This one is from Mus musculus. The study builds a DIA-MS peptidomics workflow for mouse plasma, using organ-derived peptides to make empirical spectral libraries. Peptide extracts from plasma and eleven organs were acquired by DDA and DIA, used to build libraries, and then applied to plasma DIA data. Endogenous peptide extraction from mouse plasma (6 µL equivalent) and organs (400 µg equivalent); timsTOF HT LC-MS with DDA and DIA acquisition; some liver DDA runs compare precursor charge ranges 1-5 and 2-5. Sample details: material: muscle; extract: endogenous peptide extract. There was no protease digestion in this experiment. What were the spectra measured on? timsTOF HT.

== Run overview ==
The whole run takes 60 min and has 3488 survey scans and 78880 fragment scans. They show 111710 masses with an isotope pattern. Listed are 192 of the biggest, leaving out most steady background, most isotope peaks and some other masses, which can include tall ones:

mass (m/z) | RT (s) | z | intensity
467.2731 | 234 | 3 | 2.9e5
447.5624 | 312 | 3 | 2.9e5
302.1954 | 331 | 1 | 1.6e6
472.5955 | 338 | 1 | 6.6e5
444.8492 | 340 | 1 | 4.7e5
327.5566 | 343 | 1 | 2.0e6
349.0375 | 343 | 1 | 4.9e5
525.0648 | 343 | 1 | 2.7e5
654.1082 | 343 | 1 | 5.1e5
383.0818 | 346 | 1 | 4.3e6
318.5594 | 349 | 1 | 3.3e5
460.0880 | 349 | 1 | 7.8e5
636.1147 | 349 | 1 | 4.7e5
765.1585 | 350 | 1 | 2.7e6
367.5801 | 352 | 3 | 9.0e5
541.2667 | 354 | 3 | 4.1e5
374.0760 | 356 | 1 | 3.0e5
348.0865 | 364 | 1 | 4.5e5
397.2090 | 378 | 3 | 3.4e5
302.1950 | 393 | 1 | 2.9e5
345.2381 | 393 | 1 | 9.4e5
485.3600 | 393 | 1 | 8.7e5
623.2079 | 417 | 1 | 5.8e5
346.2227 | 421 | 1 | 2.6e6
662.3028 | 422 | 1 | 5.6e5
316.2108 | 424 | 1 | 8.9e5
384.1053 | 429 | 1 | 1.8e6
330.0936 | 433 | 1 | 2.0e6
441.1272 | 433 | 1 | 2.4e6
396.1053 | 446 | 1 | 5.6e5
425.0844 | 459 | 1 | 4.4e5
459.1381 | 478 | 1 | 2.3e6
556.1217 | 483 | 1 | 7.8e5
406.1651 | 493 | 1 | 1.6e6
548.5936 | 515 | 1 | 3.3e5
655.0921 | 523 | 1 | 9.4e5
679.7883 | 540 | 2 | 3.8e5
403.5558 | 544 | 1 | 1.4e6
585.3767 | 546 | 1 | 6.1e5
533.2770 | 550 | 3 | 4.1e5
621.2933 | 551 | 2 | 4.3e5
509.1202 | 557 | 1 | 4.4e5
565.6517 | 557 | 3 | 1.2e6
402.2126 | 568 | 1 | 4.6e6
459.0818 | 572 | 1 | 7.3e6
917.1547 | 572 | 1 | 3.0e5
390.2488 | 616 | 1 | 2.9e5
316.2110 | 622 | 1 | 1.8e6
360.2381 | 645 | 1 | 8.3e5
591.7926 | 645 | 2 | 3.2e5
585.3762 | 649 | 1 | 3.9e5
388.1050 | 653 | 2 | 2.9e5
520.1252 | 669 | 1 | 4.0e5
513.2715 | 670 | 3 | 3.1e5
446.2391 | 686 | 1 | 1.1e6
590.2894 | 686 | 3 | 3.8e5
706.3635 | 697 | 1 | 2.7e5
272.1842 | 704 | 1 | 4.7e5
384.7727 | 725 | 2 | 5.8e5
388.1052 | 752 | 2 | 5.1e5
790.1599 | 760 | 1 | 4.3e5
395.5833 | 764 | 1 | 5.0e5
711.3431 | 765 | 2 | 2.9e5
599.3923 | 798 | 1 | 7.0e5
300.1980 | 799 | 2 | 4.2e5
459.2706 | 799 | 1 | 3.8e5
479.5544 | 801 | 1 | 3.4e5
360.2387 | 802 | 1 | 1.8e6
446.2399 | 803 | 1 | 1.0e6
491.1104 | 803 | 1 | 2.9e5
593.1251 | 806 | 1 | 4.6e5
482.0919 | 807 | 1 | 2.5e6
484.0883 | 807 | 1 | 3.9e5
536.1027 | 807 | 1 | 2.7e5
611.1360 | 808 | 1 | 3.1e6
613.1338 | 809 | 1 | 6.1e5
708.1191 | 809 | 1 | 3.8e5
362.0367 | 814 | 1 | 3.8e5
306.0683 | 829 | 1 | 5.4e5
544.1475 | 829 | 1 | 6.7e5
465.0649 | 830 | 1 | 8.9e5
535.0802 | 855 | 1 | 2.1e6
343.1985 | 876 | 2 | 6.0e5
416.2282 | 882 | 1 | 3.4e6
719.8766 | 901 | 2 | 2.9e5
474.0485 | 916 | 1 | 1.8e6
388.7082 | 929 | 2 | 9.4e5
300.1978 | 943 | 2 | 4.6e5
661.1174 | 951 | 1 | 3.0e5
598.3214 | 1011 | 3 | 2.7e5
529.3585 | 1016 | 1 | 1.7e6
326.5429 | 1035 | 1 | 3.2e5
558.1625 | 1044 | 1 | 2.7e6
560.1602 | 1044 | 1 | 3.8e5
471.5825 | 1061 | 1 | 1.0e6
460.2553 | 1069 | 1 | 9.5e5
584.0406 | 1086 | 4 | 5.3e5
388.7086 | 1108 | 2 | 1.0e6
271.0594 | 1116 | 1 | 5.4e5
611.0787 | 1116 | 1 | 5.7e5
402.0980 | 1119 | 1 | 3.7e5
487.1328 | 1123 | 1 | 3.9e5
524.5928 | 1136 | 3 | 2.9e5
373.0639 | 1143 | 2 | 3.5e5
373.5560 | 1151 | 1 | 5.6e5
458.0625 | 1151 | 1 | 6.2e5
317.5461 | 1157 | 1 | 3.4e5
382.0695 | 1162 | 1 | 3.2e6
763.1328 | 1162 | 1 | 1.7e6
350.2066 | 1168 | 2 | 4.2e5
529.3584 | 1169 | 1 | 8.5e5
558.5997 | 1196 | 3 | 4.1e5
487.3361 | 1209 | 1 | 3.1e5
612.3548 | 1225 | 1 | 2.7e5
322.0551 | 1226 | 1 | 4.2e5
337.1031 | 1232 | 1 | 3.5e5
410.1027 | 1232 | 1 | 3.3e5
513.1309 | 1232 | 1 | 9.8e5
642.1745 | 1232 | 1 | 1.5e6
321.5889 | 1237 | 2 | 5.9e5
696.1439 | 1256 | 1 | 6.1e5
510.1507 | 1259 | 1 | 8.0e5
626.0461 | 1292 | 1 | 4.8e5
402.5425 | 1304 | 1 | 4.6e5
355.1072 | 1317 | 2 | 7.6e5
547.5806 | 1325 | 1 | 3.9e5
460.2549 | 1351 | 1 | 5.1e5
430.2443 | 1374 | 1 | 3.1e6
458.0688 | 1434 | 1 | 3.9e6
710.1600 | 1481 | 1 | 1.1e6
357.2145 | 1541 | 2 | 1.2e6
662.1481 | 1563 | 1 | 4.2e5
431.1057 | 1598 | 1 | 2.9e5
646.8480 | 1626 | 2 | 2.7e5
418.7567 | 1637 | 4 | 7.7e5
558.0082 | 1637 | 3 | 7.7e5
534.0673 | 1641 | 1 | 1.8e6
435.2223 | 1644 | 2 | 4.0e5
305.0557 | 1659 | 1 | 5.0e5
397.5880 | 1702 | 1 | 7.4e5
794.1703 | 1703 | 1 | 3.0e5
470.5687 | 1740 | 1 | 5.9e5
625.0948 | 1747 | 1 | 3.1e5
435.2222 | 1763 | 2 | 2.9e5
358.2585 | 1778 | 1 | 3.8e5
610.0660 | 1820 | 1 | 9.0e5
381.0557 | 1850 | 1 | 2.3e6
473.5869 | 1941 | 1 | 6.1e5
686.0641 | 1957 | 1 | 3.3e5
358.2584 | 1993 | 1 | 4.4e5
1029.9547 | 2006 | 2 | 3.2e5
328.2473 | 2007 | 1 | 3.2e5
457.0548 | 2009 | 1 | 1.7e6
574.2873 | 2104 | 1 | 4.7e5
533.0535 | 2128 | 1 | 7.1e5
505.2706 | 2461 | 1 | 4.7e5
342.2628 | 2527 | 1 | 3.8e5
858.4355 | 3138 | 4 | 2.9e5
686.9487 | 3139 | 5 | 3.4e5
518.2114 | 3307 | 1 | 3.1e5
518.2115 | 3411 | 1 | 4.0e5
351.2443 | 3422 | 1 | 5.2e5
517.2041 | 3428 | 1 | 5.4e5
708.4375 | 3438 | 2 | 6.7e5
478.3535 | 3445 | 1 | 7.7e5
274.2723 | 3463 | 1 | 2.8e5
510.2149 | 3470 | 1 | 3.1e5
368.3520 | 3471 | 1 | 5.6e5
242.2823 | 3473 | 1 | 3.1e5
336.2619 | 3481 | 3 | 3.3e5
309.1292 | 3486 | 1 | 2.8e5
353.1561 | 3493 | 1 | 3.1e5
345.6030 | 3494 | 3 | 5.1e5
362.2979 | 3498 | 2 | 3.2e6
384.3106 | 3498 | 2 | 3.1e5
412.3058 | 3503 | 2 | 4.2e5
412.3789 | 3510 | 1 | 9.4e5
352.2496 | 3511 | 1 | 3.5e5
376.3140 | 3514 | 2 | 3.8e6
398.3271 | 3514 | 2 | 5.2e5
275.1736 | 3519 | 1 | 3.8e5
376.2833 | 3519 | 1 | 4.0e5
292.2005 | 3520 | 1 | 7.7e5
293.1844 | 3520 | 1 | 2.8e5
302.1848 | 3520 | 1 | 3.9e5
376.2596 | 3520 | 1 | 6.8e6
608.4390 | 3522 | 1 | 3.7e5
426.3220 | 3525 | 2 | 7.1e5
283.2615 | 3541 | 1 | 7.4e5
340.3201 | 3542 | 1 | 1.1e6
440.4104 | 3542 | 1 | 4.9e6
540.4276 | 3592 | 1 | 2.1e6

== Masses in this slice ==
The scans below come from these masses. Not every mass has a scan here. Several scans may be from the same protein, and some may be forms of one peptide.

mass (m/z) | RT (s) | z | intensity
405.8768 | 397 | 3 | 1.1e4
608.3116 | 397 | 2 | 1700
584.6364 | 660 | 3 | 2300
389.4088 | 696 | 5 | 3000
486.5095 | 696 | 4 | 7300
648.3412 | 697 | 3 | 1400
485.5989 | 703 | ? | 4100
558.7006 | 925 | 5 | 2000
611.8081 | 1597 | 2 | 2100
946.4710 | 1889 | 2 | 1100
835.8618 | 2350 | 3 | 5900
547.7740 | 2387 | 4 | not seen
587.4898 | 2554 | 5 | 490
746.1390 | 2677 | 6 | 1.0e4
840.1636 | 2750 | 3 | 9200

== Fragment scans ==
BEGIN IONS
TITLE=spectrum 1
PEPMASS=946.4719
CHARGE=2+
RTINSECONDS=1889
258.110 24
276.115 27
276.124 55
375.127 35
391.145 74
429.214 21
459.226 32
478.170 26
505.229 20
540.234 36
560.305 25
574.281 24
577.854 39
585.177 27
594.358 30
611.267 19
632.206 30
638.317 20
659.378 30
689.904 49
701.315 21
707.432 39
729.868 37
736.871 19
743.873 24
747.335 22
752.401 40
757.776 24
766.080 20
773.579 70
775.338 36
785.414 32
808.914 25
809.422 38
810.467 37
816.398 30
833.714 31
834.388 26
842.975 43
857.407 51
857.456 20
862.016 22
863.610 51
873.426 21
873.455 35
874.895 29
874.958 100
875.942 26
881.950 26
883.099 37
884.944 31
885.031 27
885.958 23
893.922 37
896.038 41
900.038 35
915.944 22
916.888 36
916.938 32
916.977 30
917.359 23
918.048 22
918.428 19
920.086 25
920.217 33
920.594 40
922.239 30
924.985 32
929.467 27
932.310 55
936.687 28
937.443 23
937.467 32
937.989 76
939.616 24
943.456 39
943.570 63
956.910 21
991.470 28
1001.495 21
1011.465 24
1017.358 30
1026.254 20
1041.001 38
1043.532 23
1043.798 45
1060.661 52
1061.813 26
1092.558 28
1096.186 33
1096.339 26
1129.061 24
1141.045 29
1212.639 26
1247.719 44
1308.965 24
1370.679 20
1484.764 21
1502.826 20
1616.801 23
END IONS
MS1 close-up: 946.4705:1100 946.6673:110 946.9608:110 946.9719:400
Matched peaks: 391.145 [y3] | 809.422 [b15^2+i] | 937.467 [parent-H2O^2] | 816.398 [y15-H2O^2] | 276.115 [y2] | 808.914 [b15^2] | 258.110 [y2-H2O] | 1616.801 [b15] | 1043.532 [b10] | 701.315 [b7] | 873.426 [b16^2] | 1484.764 [b14-NH3] | 1370.679 [b13-H2O]
Putative peptide: IESQDAGIKTITMLDEQ
Confidence: 90%
From: Synaptosomal-associated protein 23 (Snap23, O09044)

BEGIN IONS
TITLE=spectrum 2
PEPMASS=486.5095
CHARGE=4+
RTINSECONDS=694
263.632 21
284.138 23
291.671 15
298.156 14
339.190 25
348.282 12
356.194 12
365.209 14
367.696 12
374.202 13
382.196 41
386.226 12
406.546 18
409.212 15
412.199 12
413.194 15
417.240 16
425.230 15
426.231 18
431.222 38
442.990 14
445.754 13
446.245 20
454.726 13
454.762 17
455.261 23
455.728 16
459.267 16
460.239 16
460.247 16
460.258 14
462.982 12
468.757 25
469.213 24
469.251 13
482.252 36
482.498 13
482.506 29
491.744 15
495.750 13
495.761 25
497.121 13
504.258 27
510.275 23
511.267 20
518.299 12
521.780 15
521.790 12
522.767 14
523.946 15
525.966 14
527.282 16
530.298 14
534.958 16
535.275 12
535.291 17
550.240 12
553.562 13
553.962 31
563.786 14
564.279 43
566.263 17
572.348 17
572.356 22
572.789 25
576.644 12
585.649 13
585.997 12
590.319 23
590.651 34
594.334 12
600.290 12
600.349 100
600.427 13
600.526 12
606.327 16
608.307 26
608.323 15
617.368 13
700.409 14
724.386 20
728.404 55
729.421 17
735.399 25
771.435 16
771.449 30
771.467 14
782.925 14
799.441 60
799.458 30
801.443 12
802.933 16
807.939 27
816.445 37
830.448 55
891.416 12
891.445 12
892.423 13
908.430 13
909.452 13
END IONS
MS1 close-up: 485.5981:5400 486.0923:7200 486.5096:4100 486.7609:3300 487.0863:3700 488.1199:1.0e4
Matched peaks: 600.349 [b6] | 799.441 [b8] | 830.448 [b16^2] | 728.404 [b7] | 564.279 [y10-NH3^2] | 382.196 [y10^3] | 482.252 [parent-NH3^4] | 553.962 [b16^3] | 771.449 [a8] | 482.506 [parent-NH3^4+i] | 504.258 [y9^2] | 608.307 [y11^2] | 468.757 [b9^2] | 572.789 [y10^2] | 469.213 [y5] | 284.138 [y2] | 535.291 [b15^3+i] | 566.263 [y6] | 572.348 [a6] | 460.239 [b9-NH3^2] | 534.958 [b15^3] | 291.671 [b6-H2O^2] | 700.409 [a7] | 469.251 [b5-H2O] | 454.726 [y8^2] | 892.423 [y8-NH3+i] | 495.750 [y9-NH3^2] | 412.199 [y4] | 356.194 [b7-NH3^2] | 891.416 [y8-NH3]
Putative peptide: ATRTGLQAHVWRPGAGHQ
Confidence: 99%
From: Synaptopodin 2-like protein (Synpo2l, Q8BWB1)

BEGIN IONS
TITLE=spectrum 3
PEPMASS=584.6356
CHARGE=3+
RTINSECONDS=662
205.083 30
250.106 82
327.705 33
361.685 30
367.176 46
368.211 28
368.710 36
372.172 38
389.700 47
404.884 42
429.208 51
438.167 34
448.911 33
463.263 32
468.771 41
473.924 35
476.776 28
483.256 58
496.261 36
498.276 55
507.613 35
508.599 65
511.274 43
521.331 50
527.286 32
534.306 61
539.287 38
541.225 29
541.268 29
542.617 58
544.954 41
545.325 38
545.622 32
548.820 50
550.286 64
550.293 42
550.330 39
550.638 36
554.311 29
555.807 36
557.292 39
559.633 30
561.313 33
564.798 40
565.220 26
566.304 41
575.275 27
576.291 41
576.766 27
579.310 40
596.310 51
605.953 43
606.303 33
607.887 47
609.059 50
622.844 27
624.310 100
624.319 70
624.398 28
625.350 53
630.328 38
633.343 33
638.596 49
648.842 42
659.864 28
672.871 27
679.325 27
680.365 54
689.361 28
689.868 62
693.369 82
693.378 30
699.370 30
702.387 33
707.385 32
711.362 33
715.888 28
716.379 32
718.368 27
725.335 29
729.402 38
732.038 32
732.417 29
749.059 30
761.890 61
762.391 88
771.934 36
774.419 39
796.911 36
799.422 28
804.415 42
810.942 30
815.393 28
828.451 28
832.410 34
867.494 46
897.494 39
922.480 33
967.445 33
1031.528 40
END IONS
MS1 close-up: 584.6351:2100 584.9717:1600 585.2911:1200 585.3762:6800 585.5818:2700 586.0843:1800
Matched peaks: 624.310 [b6] | 762.391 [y15^2+i] | 693.369 [y14^2] | 761.890 [y15^2] | 680.365 [b13-H2O^2] | 367.176 [b3] | 564.798 [y11^2] | 1031.528 [y10] | 774.419 [b15^2] | 496.261 [b10^2] | 832.410 [y8] | 606.303 [b6-H2O] | 205.083 [y2] | 689.361 [b13^2] | 815.393 [y8-NH3]
Putative peptide: TQHSGLPAKAKEELGEG
Confidence: 99%
From: Trimeric intracellular cation channel type A (Tmem38a, Q3TMP8)

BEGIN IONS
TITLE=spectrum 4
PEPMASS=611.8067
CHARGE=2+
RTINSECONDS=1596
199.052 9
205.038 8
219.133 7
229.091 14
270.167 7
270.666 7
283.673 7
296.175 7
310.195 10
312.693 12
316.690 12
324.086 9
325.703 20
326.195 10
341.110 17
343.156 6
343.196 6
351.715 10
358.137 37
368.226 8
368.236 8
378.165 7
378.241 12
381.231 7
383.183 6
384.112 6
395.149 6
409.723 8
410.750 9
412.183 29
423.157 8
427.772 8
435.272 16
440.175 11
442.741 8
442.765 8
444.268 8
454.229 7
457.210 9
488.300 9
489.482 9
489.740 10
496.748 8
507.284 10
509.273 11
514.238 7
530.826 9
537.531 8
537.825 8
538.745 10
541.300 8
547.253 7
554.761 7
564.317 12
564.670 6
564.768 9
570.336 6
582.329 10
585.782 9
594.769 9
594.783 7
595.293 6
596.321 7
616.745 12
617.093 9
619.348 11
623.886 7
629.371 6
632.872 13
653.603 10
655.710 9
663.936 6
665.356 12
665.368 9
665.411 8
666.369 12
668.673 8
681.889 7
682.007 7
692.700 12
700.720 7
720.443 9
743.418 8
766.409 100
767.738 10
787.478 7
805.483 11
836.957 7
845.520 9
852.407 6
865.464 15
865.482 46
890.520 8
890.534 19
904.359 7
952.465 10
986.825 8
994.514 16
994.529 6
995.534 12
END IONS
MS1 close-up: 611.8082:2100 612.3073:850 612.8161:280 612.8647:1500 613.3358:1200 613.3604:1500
Matched peaks: 766.409 [y6] | 865.482 [y7] | 358.137 [b3] | 341.110 [b3-NH3] | 994.514 [y8] | 435.272 [y3] | 229.091 [b2] | 665.356 [y5] | 564.317 [y4] | 440.175 [b4-NH3] | 457.210 [b4]
Putative peptide: NNEVTTEIRF
Confidence: 99%
From: Collagen alpha-3(VI) chain (Col6a3, E9PWQ3)

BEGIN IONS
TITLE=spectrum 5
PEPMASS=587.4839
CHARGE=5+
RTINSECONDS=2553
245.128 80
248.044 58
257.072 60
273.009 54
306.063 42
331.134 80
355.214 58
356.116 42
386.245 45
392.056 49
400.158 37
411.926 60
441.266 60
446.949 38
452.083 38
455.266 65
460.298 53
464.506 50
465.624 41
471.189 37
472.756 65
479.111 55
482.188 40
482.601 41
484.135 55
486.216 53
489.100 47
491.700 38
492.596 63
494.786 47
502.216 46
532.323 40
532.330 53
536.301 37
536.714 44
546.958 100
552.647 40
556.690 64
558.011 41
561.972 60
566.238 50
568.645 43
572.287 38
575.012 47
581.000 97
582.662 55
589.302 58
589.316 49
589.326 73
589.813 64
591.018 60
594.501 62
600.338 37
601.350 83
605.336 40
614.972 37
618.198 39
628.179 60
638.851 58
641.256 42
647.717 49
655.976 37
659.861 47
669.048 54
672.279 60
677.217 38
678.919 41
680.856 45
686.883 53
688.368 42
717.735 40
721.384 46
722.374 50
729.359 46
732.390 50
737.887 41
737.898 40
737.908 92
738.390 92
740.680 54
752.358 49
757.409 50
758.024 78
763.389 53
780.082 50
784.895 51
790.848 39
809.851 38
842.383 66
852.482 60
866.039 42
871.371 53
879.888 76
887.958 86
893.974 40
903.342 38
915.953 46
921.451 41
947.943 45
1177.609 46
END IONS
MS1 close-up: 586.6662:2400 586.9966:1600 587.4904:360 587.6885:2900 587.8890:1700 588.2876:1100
Matched peaks: none
Putative peptide: unassigned

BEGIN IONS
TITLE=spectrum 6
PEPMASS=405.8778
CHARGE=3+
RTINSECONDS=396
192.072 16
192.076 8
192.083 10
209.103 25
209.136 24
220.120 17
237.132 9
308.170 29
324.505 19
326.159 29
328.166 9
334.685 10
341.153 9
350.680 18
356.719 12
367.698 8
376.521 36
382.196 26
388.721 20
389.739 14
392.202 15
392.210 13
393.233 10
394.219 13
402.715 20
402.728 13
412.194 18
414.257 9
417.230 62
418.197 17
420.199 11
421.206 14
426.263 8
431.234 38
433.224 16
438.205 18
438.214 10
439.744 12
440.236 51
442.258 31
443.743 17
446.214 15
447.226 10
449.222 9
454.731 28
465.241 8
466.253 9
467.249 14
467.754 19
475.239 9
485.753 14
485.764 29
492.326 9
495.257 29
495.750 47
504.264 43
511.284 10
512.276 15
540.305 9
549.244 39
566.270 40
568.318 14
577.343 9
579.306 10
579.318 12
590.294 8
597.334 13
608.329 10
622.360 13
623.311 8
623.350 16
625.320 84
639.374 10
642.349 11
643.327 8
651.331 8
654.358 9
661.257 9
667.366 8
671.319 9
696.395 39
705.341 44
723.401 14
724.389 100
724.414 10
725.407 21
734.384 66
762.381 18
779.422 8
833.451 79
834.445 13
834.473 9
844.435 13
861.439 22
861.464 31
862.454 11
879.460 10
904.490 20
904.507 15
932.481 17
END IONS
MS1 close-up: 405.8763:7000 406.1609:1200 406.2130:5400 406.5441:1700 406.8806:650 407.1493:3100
Relative to scan 2, the neutral mass is about 727.40 Da lighter. Recurring here: that scan's y4, y6, y8^2, y9^2 and y10^3.
Matched peaks: 495.750 [y9-NH3^2] | 705.341 [y7-NH3] | 504.264 [y9^2] | 566.270 [y6] | 549.244 [y6-NH3] | 308.170 [b3] | 454.731 [y8^2] | 382.196 [y10^3] | 209.103 [b2] | 402.715 [b7^2] | 904.490 [a9] | 412.194 [y4] | 932.481 [b9] | 446.214 [y8-NH3^2] | 341.153 [y3]
Putative peptide: AHVWRPGAGHQ
Confidence: 99%
From: Synaptopodin 2-like protein (Synpo2l, Q8BWB1)

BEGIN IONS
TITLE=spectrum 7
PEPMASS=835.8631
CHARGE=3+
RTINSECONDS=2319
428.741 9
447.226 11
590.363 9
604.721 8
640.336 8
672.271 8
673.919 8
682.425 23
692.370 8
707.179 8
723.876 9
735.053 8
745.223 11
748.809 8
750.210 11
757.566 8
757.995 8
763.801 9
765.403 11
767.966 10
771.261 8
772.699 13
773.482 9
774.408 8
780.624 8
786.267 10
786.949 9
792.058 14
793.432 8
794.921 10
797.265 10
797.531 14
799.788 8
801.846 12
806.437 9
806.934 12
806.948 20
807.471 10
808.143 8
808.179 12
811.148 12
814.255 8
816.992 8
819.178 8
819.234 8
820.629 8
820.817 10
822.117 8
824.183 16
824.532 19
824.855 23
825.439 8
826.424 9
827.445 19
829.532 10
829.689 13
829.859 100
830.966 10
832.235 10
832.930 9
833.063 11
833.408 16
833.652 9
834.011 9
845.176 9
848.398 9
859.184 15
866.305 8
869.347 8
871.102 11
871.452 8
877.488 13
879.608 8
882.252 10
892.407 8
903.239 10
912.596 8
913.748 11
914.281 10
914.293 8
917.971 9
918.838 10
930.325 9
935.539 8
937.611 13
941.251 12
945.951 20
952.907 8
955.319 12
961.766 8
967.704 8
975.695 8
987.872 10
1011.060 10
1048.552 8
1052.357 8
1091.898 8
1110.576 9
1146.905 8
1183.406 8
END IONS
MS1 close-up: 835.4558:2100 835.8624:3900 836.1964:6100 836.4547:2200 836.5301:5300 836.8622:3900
Matched peaks: none
Putative peptide: unidentified

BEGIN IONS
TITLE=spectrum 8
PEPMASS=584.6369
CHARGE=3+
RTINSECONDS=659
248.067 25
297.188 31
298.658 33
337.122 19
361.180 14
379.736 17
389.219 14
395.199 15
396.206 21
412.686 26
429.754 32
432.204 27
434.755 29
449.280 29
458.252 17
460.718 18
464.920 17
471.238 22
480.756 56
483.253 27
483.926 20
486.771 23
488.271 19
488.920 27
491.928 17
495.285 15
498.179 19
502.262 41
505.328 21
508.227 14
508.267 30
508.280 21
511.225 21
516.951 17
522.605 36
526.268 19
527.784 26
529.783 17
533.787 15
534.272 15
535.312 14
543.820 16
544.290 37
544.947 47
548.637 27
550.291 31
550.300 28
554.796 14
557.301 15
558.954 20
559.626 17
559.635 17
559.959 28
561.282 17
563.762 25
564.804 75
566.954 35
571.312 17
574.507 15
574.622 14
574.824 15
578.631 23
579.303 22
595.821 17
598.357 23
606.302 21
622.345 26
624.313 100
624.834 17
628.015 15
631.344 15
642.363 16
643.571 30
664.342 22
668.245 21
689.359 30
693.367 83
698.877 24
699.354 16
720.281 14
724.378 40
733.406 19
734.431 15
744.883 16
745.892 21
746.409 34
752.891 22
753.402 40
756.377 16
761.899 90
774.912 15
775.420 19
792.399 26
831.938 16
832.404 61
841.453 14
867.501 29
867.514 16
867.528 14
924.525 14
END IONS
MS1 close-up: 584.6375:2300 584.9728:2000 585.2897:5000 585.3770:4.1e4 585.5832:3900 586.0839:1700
The same precursor as scan 3 and at about the same time. Recurring here: that scan's b6, b13^2, y8, y11^2, y14^2 and y15^2.
Matched peaks: 624.313 [b6] | 761.899 [y15^2] | 693.367 [y14^2] | 564.804 [y11^2] | 832.404 [y8] | 480.756 [y9^2] | 689.359 [b13^2] | 508.267 [y15^3] | 792.399 [b8] | 578.631 [parent-H2O^3] | 752.891 [y15-H2O^2] | 511.225 [b5] | 745.892 [b14^2] | 606.302 [b6-H2O] | 624.834 [b12^2] | 361.180 [b7^2]
Putative peptide: TQHSGLPAKAKEELGEG
Confidence: 99%
From: Trimeric intracellular cation channel type A (Tmem38a, Q3TMP8)

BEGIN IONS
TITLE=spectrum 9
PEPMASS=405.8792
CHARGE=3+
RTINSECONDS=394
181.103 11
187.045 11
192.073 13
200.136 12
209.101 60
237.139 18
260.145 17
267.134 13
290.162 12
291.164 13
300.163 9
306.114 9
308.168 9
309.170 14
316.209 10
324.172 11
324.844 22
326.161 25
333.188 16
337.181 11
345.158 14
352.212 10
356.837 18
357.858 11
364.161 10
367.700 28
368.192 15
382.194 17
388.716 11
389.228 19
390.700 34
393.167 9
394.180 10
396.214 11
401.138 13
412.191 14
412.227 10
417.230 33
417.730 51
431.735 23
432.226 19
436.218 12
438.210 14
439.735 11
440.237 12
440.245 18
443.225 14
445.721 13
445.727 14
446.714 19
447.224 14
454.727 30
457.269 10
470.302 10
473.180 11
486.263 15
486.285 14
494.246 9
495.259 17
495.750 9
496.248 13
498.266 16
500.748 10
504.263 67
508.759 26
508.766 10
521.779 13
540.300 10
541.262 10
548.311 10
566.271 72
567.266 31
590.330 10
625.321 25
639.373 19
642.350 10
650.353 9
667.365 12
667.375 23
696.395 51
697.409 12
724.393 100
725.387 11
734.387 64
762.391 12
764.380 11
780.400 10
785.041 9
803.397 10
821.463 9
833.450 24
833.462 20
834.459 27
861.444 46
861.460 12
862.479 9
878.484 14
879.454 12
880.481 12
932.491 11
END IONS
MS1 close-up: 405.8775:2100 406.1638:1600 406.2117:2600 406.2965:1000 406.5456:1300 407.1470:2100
Same precursor as scan 6 and at about the same time. Shared peaks include that scan's b2, b3, b9, y4, y6, y8^2, y9^2 and y10^3.
Matched peaks: 566.271 [y6] | 504.263 [y9^2] | 209.101 [b2] | 454.727 [y8^2] | 382.194 [y10^3] | 412.191 [y4] | 290.162 [b3-H2O] | 932.491 [b9] | 394.180 [y4-H2O] | 494.246 [b4] | 650.353 [b5] | 495.750 [y9-NH3^2] | 308.168 [b3]
Putative peptide: AHVWRPGAGHQ
Confidence: 98%
From: Synaptopodin 2-like protein (Synpo2l, Q8BWB1)

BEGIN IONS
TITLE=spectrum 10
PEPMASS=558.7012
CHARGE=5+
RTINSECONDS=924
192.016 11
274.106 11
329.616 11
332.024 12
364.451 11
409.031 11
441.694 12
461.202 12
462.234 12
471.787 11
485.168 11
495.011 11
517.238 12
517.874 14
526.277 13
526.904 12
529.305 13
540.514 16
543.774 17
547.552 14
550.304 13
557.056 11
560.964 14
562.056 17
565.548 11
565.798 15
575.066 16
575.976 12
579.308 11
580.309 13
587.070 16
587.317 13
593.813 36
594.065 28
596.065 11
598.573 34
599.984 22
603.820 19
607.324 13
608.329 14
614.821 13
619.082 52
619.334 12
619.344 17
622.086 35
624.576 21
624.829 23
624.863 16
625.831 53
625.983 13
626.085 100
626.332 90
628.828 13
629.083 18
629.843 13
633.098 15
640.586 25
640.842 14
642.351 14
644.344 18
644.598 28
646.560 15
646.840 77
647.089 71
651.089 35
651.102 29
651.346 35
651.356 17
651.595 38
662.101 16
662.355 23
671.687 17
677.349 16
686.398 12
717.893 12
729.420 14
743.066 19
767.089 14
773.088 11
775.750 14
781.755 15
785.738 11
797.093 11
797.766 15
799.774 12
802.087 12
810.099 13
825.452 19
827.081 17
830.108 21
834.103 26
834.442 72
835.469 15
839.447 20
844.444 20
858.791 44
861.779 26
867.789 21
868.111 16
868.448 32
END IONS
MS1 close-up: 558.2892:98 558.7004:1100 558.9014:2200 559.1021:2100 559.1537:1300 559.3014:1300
Matched peaks: none
Putative peptide: no confident match

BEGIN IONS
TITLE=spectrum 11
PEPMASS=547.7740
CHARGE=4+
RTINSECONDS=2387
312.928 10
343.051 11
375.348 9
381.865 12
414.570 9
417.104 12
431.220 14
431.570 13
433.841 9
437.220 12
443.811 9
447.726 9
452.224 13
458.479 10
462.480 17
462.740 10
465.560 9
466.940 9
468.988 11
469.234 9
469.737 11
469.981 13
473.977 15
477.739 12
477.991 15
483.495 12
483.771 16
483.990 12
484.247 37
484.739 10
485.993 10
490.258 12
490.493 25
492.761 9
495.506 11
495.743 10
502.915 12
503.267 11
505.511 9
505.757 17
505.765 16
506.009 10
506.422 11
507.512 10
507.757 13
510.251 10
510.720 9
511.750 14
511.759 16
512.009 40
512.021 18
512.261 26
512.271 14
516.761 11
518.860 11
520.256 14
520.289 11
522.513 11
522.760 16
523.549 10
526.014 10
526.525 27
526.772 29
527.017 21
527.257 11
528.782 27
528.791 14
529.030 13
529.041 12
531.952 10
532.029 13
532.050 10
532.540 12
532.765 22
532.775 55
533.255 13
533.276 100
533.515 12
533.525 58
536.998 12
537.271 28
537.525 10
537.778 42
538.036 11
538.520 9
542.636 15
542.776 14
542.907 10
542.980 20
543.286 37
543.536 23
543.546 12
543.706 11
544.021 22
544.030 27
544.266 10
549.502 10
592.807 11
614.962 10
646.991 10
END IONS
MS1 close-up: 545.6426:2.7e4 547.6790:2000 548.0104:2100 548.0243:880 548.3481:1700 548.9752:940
Matched peaks: none
Putative peptide: no confident match

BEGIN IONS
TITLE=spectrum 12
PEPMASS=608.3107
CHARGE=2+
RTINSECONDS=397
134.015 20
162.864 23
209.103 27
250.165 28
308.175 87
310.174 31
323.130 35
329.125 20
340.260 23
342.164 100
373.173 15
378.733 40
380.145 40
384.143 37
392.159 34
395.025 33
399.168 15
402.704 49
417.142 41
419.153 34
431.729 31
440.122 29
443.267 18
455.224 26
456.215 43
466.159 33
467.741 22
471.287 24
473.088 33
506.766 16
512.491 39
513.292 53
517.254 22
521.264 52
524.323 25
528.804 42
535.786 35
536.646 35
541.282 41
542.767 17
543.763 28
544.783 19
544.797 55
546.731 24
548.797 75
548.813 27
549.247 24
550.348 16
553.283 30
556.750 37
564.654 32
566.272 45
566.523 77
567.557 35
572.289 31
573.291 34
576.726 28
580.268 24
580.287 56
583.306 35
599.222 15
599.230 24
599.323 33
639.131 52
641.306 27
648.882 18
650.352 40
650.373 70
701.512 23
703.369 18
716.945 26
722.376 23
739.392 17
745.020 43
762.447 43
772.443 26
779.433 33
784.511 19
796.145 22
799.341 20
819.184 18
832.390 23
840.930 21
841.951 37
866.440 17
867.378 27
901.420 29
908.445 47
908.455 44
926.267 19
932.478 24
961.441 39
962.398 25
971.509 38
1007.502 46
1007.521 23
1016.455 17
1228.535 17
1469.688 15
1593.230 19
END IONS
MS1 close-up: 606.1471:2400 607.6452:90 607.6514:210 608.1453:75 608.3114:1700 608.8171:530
Same neutral mass as scan 6, in a different charge state and at about the same time. Shared peaks include that scan's b2, b3, b9 and y6.
Matched peaks: 308.175 [b3] | 908.445 [y8] | 566.272 [y6] | 650.352 [b5] | 209.103 [b2] | 932.478 [b9] | 549.247 [y6-NH3] | 722.376 [y7] | 1007.521 [y9]
Putative peptide: AHVWRPGAGHQ
Confidence: 90%
From: Synaptopodin 2-like protein (Synpo2l, Q8BWB1)

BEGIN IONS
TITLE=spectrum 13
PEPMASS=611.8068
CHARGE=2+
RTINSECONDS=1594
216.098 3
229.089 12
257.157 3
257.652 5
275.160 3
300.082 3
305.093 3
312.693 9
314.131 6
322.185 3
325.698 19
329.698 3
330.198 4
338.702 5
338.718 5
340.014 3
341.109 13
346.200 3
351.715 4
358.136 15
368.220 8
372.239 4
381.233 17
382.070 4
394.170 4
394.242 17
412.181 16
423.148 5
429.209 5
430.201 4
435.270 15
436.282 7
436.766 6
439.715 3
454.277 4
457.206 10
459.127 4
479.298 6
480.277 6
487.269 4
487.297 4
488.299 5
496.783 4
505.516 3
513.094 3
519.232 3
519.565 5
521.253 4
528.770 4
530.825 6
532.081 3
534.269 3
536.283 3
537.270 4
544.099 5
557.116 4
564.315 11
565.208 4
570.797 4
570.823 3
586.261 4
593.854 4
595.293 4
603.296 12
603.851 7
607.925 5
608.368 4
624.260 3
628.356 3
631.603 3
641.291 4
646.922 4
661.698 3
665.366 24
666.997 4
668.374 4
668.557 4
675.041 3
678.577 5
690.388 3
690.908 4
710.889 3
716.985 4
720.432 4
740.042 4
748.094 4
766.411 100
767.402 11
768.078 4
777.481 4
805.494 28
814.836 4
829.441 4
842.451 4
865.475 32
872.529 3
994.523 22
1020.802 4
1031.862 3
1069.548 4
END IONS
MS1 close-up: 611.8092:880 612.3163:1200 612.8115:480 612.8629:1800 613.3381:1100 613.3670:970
Same precursor as scan 4 and at about the same time. Shared peaks include scan 4's b3, b4, y3, y4, y5, y6, y7 and y8.
Matched peaks: 766.411 [y6] | 865.475 [y7] | 665.366 [y5] | 994.523 [y8] | 435.270 [y3] | 358.136 [b3] | 341.109 [b3-NH3] | 603.296 [parent-NH3^2] | 229.089 [b2] | 564.315 [y4] | 457.206 [b4] | 429.209 [a4] | 641.291 [b6-H2O] | 322.185 [y2]
Putative peptide: NNEVTTEIRF
Confidence: 99%
From: Collagen alpha-3(VI) chain (Col6a3, E9PWQ3)

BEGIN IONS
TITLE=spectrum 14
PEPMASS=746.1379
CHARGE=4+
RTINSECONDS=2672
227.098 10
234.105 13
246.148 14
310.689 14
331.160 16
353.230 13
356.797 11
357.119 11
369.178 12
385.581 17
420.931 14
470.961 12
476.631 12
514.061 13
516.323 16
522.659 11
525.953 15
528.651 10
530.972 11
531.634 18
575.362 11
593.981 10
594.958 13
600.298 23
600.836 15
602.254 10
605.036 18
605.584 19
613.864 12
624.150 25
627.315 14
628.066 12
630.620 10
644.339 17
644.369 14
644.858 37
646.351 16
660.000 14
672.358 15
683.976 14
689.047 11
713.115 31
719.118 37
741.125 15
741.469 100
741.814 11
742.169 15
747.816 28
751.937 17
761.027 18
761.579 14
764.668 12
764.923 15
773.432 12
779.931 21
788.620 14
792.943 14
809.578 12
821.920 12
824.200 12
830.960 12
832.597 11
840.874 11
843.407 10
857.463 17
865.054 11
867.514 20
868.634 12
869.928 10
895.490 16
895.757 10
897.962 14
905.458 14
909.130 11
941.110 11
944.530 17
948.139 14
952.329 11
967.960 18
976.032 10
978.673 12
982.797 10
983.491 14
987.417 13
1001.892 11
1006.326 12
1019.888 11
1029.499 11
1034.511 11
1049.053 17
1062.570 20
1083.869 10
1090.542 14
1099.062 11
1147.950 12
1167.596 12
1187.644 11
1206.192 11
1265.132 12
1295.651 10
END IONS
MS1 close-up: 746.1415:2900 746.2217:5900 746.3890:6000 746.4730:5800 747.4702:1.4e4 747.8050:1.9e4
Matched peaks: none
Putative peptide: not identified

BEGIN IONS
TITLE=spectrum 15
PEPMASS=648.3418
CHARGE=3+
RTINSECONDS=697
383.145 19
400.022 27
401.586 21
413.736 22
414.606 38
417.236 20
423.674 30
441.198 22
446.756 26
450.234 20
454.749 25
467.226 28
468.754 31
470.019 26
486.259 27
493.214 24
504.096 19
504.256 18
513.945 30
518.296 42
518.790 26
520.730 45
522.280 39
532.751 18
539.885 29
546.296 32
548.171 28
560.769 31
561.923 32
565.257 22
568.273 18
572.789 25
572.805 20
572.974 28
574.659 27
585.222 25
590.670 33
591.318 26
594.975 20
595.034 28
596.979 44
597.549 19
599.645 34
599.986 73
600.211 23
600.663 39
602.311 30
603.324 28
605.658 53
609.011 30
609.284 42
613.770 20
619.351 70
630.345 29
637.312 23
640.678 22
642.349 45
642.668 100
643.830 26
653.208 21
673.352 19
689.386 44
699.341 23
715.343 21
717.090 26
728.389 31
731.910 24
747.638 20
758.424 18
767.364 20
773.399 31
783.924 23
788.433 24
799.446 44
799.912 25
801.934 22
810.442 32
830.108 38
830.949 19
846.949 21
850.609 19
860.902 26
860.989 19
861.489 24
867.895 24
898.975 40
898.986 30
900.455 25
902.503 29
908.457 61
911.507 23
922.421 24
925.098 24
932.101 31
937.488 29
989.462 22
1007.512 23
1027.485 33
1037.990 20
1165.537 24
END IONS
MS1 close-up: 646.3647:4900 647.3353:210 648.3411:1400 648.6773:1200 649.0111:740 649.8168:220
The same neutral mass as scan 2, at another charge and at about the same time. Shared peaks include that scan's b8, b9^2, y9^2 and y10^2.
Matched peaks: 642.668 [parent-NH3^3] | 908.457 [y8] | 642.349 [parent-H2O^3] | 689.386 [b12^2] | 799.446 [b8] | 518.296 [b10^2] | 898.975 [b17^2] | 468.754 [b9^2] | 602.311 [b11-H2O^2] | 572.789 [y10^2] | 1007.512 [y9] | 801.934 [b15^2] | 504.256 [y9^2]
Putative peptide: ATRTGLQAHVWRPGAGHQ
Confidence: 90%
From: Synaptopodin 2-like protein (Synpo2l, Q8BWB1)

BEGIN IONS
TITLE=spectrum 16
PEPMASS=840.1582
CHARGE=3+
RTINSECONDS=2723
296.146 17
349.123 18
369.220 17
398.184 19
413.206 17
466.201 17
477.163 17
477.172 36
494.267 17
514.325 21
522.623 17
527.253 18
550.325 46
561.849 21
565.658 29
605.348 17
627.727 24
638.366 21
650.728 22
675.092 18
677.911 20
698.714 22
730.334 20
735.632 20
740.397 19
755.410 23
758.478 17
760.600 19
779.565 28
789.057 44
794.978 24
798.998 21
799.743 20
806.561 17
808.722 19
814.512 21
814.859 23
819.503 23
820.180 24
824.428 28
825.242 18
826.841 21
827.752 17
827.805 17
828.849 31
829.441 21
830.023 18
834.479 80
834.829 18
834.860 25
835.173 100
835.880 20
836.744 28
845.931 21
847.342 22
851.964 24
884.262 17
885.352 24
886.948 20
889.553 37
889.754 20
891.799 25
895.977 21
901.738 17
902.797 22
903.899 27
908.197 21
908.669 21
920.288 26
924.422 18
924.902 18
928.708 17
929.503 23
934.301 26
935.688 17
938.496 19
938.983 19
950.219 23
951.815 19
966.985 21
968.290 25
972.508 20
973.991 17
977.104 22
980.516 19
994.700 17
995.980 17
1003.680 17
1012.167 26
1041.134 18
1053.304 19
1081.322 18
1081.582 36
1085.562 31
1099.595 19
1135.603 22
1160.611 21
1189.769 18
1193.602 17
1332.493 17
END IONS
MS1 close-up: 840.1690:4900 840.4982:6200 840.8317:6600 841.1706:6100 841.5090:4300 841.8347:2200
Matched peaks: none
Putative peptide: no peptide assigned

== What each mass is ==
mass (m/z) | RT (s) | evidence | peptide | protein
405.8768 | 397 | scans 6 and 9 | AHVWRPGAGHQ | Synpo2l
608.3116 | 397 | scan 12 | AHVWRPGAGHQ | Synpo2l
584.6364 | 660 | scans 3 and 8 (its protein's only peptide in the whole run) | TQHSGLPAKAKEELGEG | Tmem38a (rests on one peptide)
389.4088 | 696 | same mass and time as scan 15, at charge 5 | ATRTGLQAHVWRPGAGHQ | Synpo2l
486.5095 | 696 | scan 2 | ATRTGLQAHVWRPGAGHQ | Synpo2l
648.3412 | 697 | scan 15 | ATRTGLQAHVWRPGAGHQ | Synpo2l
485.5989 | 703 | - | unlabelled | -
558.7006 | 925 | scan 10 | unlabelled | -
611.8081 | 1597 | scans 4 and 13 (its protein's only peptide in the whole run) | NNEVTTEIRF | Col6a3 (rests on one peptide)
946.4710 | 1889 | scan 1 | IESQDAGIKTITMLDEQ | Snap23
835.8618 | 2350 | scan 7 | unlabelled | -
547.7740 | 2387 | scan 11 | unlabelled | -
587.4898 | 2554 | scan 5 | unlabelled | -
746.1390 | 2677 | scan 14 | unlabelled | -
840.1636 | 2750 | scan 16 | unlabelled | -

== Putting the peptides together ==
- Scans 2, 6, 9, 12 and 15: 2 peptides of Synaptopodin 2-like protein (Synpo2l, Q8BWB1). These scans cover residues 958-975 of its 975 residues.